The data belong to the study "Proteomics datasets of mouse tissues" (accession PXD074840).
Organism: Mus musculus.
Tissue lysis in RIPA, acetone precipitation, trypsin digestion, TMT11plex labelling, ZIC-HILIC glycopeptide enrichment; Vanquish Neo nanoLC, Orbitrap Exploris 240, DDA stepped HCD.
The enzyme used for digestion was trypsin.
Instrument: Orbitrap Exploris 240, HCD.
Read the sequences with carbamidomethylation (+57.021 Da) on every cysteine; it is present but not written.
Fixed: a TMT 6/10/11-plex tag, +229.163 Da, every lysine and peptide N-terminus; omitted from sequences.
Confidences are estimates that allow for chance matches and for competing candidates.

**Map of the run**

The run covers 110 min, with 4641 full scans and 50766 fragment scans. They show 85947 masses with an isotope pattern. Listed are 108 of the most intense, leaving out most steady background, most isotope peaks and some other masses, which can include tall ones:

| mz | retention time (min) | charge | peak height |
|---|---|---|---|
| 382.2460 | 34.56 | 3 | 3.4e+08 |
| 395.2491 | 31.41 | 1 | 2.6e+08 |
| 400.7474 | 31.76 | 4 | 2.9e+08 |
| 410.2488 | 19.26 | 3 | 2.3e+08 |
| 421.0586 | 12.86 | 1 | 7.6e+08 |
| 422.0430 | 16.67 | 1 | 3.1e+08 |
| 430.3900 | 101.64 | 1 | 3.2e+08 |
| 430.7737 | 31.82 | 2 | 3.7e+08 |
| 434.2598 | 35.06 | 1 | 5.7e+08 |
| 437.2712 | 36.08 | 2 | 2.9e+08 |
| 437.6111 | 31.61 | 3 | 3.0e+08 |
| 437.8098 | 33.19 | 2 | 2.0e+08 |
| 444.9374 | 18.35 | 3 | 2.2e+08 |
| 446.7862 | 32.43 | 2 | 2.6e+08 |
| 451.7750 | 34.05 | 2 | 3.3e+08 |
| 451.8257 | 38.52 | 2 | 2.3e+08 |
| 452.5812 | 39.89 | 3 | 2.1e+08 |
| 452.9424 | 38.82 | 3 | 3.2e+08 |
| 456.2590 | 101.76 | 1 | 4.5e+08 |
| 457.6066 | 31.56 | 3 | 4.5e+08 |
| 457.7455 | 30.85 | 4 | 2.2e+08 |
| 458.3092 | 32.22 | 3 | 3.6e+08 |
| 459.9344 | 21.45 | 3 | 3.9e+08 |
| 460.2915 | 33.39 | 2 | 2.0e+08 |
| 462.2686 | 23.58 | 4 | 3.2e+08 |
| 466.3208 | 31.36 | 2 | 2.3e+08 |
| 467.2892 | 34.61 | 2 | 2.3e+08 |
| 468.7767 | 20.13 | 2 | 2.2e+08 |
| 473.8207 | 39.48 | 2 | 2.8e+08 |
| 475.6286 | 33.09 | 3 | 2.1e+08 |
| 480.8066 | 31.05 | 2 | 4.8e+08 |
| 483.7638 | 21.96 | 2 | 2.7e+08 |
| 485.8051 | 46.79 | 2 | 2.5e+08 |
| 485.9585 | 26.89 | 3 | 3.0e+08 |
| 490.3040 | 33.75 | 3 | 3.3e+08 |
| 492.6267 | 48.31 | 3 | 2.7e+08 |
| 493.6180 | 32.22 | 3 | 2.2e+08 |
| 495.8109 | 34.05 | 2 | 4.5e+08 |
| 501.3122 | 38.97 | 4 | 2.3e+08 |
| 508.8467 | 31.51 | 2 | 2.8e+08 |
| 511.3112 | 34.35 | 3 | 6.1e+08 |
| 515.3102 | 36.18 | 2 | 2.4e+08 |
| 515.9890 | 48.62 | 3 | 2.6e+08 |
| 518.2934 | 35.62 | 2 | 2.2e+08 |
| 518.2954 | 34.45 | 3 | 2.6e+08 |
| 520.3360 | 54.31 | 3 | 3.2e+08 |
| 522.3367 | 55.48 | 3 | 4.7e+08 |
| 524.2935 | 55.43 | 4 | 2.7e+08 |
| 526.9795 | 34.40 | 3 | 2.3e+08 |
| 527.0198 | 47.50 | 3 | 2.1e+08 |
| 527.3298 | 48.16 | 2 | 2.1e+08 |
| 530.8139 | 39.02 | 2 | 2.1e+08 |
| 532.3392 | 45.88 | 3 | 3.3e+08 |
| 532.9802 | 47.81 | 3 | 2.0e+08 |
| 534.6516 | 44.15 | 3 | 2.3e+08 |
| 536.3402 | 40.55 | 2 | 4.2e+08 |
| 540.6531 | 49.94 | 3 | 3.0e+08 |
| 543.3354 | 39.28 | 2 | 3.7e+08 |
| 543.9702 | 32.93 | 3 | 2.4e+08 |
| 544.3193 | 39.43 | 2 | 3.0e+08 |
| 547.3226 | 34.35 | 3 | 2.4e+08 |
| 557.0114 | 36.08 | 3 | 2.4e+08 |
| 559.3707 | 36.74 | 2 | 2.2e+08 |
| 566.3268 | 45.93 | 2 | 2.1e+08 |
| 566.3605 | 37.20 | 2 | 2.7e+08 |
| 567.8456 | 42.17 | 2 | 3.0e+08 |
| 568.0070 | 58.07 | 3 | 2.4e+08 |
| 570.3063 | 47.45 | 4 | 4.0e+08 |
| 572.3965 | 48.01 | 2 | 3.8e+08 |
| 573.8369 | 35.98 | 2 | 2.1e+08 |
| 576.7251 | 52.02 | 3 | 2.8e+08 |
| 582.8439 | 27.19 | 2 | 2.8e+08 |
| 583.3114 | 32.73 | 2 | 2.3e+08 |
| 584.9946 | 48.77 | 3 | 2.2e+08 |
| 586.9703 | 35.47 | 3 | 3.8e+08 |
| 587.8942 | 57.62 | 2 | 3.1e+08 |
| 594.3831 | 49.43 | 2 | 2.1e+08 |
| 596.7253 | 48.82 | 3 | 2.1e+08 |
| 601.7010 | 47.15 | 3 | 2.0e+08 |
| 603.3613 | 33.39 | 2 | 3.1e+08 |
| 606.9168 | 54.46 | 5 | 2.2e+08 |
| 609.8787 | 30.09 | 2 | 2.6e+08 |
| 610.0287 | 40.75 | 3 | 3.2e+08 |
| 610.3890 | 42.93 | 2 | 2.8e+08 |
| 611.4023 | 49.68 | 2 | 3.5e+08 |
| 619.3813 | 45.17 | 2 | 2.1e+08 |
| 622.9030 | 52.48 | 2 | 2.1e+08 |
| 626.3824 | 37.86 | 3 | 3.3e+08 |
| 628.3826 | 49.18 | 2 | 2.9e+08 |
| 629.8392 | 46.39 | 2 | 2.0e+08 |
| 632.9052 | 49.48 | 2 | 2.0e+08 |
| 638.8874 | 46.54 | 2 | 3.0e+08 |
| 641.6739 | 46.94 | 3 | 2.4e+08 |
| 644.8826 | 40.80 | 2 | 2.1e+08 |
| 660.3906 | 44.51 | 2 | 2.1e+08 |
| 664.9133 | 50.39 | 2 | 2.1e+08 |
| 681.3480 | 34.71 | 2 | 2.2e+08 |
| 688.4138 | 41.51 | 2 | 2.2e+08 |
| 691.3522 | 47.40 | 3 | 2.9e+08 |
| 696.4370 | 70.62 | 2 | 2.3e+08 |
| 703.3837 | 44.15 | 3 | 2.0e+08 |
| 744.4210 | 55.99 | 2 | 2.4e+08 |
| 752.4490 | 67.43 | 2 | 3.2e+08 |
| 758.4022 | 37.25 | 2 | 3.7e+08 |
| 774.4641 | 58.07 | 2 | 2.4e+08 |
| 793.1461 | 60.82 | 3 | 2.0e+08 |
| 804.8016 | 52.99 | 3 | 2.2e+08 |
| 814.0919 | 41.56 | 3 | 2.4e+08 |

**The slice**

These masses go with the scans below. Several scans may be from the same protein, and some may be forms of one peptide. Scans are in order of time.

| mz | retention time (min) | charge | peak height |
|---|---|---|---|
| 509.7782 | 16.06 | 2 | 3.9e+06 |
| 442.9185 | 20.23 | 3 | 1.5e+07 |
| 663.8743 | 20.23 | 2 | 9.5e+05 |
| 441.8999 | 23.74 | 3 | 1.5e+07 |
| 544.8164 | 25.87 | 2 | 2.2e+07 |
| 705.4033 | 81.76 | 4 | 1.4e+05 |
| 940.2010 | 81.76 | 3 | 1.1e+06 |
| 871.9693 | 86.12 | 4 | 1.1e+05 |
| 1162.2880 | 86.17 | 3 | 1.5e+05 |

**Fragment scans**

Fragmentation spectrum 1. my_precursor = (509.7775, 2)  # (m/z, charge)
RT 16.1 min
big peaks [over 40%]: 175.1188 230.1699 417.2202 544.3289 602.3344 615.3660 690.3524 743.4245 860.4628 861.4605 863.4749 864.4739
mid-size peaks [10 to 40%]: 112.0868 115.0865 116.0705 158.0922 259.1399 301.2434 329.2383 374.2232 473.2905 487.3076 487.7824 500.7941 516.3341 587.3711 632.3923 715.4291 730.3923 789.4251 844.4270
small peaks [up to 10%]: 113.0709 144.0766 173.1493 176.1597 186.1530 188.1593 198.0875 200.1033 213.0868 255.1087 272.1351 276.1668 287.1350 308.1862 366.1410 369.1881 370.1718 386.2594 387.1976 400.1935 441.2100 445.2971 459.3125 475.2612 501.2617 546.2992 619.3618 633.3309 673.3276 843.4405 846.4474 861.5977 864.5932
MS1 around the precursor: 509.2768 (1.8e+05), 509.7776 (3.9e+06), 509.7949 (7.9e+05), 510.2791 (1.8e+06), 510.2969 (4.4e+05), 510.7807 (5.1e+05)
Fragment matches: y1 +R 175.1188 | y3 +QN 417.2202 | b2 +GS 374.2232 | b3 +L 487.3076 | b4 +D 602.3344 | b5 +Q 730.3923 | y1-NH3 158.0922 | y2-NH3 272.1351 | y3-NH3 400.1935 | a3 459.3125 | prec-NH3(2+) 501.2617 | R-NH3 immonium 112.0868 | cleaved tag 230.1699
Possible peptides:
#1 GSLDQNR, almost certain
From: Glutathione synthetase (Gss, P51855)
Likely co-fragmented peptide: VGSAAQTR/2 at m/z 509.79, with y2 276.1668 | b2 386.2594 | b3 473.2905 | y4 475.2612 | b4 544.3289 | y5 546.2992 | b5 615.3660 | y6 633.3309 | y7 690.3524 | b6 743.4245

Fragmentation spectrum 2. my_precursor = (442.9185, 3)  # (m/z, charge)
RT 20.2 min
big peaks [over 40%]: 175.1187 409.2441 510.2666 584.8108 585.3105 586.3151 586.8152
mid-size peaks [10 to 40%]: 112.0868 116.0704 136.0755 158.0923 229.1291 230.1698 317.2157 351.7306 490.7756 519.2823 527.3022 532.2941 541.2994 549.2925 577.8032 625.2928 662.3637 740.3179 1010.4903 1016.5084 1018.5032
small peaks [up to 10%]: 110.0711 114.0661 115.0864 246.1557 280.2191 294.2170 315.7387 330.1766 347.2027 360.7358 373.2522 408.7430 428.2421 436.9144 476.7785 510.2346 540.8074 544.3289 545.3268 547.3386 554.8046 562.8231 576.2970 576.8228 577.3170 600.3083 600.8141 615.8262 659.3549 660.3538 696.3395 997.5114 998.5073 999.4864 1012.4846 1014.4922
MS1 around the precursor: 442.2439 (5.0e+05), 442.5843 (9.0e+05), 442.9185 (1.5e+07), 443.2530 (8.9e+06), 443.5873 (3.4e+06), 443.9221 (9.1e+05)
Fragment matches: y1 +R 175.1187 | y2 +A 246.1557 | y3 +T 347.2027 | y4 +Y 510.2666 | y5 +D 625.2928 | y6 +D 740.3179 | b1(2+) +K 294.2170 | b2(2+) +D 351.7306 | b3(2+) +D 409.2441 | b4(2+) +Y 490.7756 | b5(2+) +T 541.2994 | b6(2+) +A 576.8228 | y1-NH3 158.0923 | y2-NH3 229.1291 | y3-NH3 330.1766 | b5-H2O(2+) 532.2941 | prec-H2O(3+) 436.9144 | R-NH3 immonium 112.0868 | Y immonium 136.0755 | cleaved tag 230.1698
Possible peptides:
#1 KDDYTAR, almost certain
From: Glutathione synthetase (Gss, P51855)

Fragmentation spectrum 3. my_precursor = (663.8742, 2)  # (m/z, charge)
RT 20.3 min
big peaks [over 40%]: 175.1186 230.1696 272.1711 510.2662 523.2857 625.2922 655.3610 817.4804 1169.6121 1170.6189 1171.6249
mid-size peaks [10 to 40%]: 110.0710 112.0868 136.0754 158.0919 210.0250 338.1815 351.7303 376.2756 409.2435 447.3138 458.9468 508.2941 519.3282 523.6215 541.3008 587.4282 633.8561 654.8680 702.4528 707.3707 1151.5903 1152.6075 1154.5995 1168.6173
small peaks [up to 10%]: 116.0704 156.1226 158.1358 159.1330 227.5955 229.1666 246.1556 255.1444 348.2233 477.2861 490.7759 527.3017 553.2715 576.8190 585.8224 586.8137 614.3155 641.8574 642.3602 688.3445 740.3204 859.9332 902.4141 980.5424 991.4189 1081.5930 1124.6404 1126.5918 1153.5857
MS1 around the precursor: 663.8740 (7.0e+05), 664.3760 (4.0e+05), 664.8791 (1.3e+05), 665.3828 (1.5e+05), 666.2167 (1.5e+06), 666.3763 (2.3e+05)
Same neutral mass as scan 2, at another charge and at about the same time. The peaks in common include that scan's b4(2+), b5(2+), b6(2+), y1, y2, y4, y5 and y6.
Fragment matches: y1 +R 175.1186 | y2 +A 246.1556 | y4 +YT 510.2662 | y5 +D 625.2922 | y6 +D 740.3204 | b1 +K 587.4282 | b2 +D 702.4528 | b3 +D 817.4804 | b4 +Y 980.5424 | b4(2+) 490.7759 | b5 +T 1081.5930 | b5(2+) 541.3008 | b6(2+) +A 576.8190 | y1-NH3 158.0919 | prec-H2O(2+) 654.8680 | prec-NH3(2+) 655.3610 | R-NH3 immonium 112.0868 | Y immonium 136.0754 | cleaved tag 230.1696
Possible peptides:
#1 KDDYTAR, almost certain
From: Glutathione synthetase (Gss, P51855)

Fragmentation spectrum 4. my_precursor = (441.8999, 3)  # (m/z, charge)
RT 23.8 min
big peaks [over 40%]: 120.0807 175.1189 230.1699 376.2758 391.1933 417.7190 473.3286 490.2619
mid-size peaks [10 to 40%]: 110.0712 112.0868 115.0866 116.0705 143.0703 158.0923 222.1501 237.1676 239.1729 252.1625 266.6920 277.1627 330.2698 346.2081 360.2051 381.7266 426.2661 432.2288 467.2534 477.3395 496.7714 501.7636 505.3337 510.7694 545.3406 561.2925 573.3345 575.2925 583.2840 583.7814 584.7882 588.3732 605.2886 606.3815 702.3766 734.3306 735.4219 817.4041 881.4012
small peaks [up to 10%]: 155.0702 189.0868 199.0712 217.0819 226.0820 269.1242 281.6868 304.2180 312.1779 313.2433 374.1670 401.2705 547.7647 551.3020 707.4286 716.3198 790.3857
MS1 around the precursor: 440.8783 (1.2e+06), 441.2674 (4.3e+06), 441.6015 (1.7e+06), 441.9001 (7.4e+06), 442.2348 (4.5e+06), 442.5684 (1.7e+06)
Fragment matches: y1 +R 175.1189 | y3 +SE 391.1933 | y4 +V 490.2619 | y5 +D 605.2886 | y6 +E 734.3306 | y7 +F 881.4012 | b2(2+) +GR 222.1501 | b4(2+) +FE 360.2051 | b5(2+) +D 417.7190 | b6(2+) +V 467.2534 | b7(2+) +S 510.7694 | b8(2+) +E 575.2925 | y1-NH3 158.0923 | y3-NH3 374.1670 | y6-H2O 716.3198 | b2-NH3 426.2661 | b3-NH3 573.3345 | b4-NH3 702.3766 | b5-NH3 817.4041 | b7-H2O(2+) 501.7636 | SE-CO internal 189.0868 | SE-H2O internal 199.0712 | SE internal 217.0819 | R-NH3 immonium 112.0868 | F immonium 120.0807 | cleaved tag 230.1699
Possible peptides:
#1 GRFEDVSER, almost certain
From: Glutathione synthetase (Gss, P51855)

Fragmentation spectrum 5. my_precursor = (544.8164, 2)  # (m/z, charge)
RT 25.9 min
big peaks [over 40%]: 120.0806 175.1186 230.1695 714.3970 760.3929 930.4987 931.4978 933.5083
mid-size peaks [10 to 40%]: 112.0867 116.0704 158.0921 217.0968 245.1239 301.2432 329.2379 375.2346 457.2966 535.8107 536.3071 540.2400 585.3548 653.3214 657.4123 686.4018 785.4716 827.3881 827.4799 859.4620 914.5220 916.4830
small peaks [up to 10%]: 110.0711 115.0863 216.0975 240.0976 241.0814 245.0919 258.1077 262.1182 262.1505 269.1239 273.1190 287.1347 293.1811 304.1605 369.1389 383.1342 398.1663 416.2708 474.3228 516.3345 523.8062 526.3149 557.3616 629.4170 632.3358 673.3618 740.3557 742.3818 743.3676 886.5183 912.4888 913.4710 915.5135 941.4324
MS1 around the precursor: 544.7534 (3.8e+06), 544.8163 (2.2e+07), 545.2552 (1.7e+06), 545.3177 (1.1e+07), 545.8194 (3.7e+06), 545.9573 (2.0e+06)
Fragment matches: y1 +R 175.1186 | y2 +S 262.1505 | y3 +L 375.2346 | y5 +QE 632.3358 | y6 +Q 760.3929 | b1 +V 329.2379 | b2 +Q 457.2966 | b3 +Q 585.3548 | b4 +E 714.3970 | b5 +L 827.4799 | y1-NH3 158.0921 | y2-NH3 245.1239 | y6-H2O 742.3818 | y6-NH3 743.3676 | a1 301.2432 | a3 557.3616 | a4 686.4018 | prec-H2O(2+) 535.8107 | prec-NH3(2+) 536.3071 | R-NH3 immonium 112.0867 | cleaved tag 230.1695
Possible peptides:
#1 VQQELSR, almost certain
From: Glutathione synthetase (Gss, P51855) (or a close relative)

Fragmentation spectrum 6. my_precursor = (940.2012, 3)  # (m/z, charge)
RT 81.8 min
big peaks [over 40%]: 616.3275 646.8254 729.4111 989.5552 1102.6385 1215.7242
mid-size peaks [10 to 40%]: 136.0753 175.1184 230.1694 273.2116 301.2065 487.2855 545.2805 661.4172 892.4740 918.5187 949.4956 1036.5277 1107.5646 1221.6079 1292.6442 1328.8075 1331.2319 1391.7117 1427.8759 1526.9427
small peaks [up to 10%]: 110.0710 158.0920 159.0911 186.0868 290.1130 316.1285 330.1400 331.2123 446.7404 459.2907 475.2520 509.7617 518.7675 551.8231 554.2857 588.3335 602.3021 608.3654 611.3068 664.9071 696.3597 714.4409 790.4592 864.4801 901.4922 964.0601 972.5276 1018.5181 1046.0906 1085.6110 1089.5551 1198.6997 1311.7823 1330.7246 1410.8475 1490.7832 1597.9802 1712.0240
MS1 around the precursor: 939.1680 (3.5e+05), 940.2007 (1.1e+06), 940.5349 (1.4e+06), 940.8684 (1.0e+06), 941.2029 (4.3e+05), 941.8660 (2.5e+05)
Fragment matches: y1 +R 175.1184 | y3 +KE 661.4172 | y3(2+) 331.2123 | y4 +E 790.4592 | y5 +Q 918.5187 | y6 +A 989.5552 | y7 +I 1102.6385 | y7(2+) 551.8231 | y8 +L 1215.7242 | y8(2+) 608.3654 | y9 +L 1328.8075 | y9(2+) 664.9071 | y10 +V 1427.8759 | y10(2+) 714.4409 | y11 +V 1526.9427 | y12 +A 1597.9802 | y13 +N 1712.0240 | y16(2+) +GSA 964.0601 | b1 +A 301.2065 | b2 +W 487.2855 | b3 +E 616.3275 | b4 +L 729.4111 | b5 +Y 892.4740 | b6 +G 949.4956 | b7 +S 1036.5277 | b8 +A 1107.5646 | b9 +N 1221.6079 | b10 +A 1292.6442 | b11 +V 1391.7117 | b12 +V 1490.7832 | y1-NH3 158.0920 | y5-NH3 901.4922 | y6-NH3 972.5276 | y7-NH3 1085.6110 | y8-NH3 1198.6997 | y9-NH3 1311.7823 | y10-NH3 1410.8475 | b7-H2O 1018.5181 | b8-H2O 1089.5551 | a1 273.2116 | a2 459.2907 | a3 588.3335 | a5 864.4801 | AN internal 186.0868 | WE internal 316.1285 | GSAN internal 330.1400 | Y immonium 136.0753 | W immonium 159.0911 | cleaved tag 230.1694
Possible peptides:
#1 AWELYGSANAVVLLIAQEKER, almost certain
From: Glutathione synthetase (Gss, P51855)

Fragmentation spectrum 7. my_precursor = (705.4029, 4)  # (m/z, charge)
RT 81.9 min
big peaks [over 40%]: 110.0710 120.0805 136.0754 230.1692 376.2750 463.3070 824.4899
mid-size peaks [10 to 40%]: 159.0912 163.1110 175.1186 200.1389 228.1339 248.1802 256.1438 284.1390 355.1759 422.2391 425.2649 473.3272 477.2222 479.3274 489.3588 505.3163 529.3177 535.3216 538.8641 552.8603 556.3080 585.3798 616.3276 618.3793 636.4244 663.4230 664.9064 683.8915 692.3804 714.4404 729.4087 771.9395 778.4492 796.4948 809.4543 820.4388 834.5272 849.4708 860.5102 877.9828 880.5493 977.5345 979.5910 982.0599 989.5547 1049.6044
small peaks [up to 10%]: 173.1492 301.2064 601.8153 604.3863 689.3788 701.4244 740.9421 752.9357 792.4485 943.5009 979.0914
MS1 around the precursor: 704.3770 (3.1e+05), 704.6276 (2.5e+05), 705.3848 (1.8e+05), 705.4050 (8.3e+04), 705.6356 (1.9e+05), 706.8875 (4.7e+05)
Same neutral mass as scan 6, in a different charge state and at about the same time. Shared peaks include scan 6's b1, b3, b4, y1, y6, y9(2+) and y10(2+).
Fragment matches: y1 +R 175.1186 | y6 989.5547 | y9(2+) +LLI 664.9064 | y10(2+) +V 714.4404 | b1 +A 301.2064 | b3 +WE 616.3276 | b4 +L 729.4087 | Y immonium 136.0754 | W immonium 159.0912 | cleaved tag 230.1692
Possible peptides:
#1 AWELYGSANAVVLLIAQEKER, highly likely
From: Glutathione synthetase (Gss, P51855)
Likely co-fragmented peptide: DIAYQLMHNIKDIDVIMGGGR/4 at m/z 705.13, with y5 477.2222 | b3 529.3177 | y7 689.3788 | b4 692.3804 | b5 820.4388

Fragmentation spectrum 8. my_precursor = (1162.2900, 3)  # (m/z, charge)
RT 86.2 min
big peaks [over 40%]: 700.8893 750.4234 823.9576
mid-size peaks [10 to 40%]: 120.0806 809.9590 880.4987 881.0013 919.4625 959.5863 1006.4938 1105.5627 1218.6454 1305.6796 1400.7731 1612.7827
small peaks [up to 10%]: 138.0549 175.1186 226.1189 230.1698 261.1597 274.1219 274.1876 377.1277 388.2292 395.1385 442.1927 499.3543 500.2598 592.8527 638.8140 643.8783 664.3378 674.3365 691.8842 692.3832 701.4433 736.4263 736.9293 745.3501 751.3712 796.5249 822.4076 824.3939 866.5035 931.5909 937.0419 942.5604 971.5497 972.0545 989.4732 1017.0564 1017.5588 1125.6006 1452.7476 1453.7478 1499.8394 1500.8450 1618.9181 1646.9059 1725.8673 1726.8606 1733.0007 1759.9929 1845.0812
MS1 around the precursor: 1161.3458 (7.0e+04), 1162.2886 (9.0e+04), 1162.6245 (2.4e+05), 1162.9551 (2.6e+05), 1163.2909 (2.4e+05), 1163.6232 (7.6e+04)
Fragment matches: y1 +R 175.1186 | y2 +V 274.1876 | y3 +N 388.2292 | y5 +FE 664.3378 | y6 +S 751.3712 | y7 +A 822.4076 | y8 +P 919.4625 | y9 +S 1006.4938 | y10 +V 1105.5627 | y11 +L 1218.6454 | y12 +S 1305.6796 | y13 +F 1452.7476 | y14 +C 1612.7827 | y15 +I 1725.8673 | b2 +LR 499.3543 | b5 +PLS 796.5249 | b6 +Y 959.5863 | b8(2+) +PQ 592.8527 | b10 +TD 1400.7731 | b10(2+) 700.8893 | b11 +V 1499.8394 | b11(2+) 750.4234 | b12 +F 1646.9059 | b12(2+) 823.9576 | b13 +L 1759.9929 | b13(2+) 880.4987 | b14(2+) +I 937.0419 | b15(2+) +C 1017.0564 | y9-NH3 989.4732 | b6-NH3 942.5604 | b10-H2O(2+) 691.8842 | b17-NH3(2+) 1125.6006 | a6 931.5909 | a12 1618.9181 | PQ internal 226.1189 | FL internal 261.1597 | IC internal 274.1219 | CFS-H2O internal 377.1277 | CFS internal 395.1385 | PQTD internal 442.1927 | F immonium 120.0806 | cleaved tag 230.1698 | b10-H2O(2+) isotope 692.3832 | b13(2+) isotope 881.0013 | b15(2+) isotope 1017.5588 | y13 isotope 1453.7478 | b11 isotope 1500.8450 | y15 isotope 1726.8606
Possible peptides:
#1 LRPLSYPQTDVFLICFSLVSPASFENVR, almost certain
From: Ras-related C3 botulinum toxin substrate 1 (Rac1, P63001) (or a close relative)

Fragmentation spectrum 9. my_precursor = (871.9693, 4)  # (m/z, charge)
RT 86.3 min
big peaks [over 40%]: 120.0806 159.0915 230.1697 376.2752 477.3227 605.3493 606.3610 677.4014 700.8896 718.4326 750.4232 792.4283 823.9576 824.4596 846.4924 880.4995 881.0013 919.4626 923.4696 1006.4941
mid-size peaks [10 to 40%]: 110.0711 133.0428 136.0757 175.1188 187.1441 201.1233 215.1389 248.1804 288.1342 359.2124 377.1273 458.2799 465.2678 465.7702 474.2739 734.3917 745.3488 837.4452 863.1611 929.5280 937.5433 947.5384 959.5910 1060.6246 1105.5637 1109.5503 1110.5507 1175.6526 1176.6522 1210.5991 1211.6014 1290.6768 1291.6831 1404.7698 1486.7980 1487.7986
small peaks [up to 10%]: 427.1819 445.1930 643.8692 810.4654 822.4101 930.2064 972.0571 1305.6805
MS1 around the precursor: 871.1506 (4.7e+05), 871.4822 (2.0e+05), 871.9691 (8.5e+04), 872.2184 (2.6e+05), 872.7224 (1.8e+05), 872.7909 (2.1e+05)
Same neutral mass as scan 8, at another charge and at about the same time. The peaks in common include scan 8's b12(2+), b13(2+), y1, y7, y8, y9, y10 and y12.
Fragment matches: y1 +R 175.1188 | y7 822.4101 | y8 +P 919.4626 | y9 +S 1006.4941 | y10 +V 1105.5637 | y12 +SL 1305.6805 | b6 959.5910 | b10(2+) 700.8896 | b11(2+) +V 750.4232 | b12(2+) +F 823.9576 | b13(2+) +L 880.4995 | F immonium 120.0806 | C(cam) immonium 133.0428 | Y immonium 136.0757 | cleaved tag 230.1697 | b12(2+) isotope 824.4596 | b13(2+) isotope 881.0013
Possible peptides:
#1 LRPLSYPQTDVFLICFSLVSPASFENVR, highly likely
From: Ras-related C3 botulinum toxin substrate 1 (Rac1, P63001) (or a close relative)
Likely co-fragmented peptide: EVFIQTLDDLTWMDAETK/3 at m/z 871.79, with y1 376.2752 | b2 458.2799 | y2 477.3227 | b3 605.3493 | y3 606.3610 | y4 677.4014 | b4 718.4326 | y5 792.4283 | b5 846.4924 | y6 923.4696 | b6 947.5384 | b7 1060.6246 | y7 1109.5503 | b8 1175.6526 | y8 1210.5991 | b9 1290.6768

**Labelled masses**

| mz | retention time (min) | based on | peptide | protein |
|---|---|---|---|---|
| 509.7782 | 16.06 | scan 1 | GSLDQNR | Gss |
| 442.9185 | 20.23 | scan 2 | KDDYTAR | Gss |
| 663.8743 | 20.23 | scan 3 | KDDYTAR | Gss |
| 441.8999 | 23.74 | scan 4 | GRFEDVSER | Gss |
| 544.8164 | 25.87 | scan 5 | VQQELSR | Gss (or a close relative) |
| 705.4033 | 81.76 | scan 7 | AWELYGSANAVVLLIAQEKER | Gss |
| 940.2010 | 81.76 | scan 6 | AWELYGSANAVVLLIAQEKER | Gss |
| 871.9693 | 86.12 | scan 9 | LRPLSYPQTDVFLICFSLVSPASFENVR | Rac1 (or a close relative) |
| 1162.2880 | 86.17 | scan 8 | LRPLSYPQTDVFLICFSLVSPASFENVR | Rac1 (or a close relative) |

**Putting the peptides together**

- Scans 1, 2, 3, 4, 5, 6 and 7: 5 peptides of Glutathione synthetase (Gss, P51855). These scans cover residues 96-102, 195-215, 237-252 and 307-313 of its 474 residues. 1 of the peptides could also come from a close relative.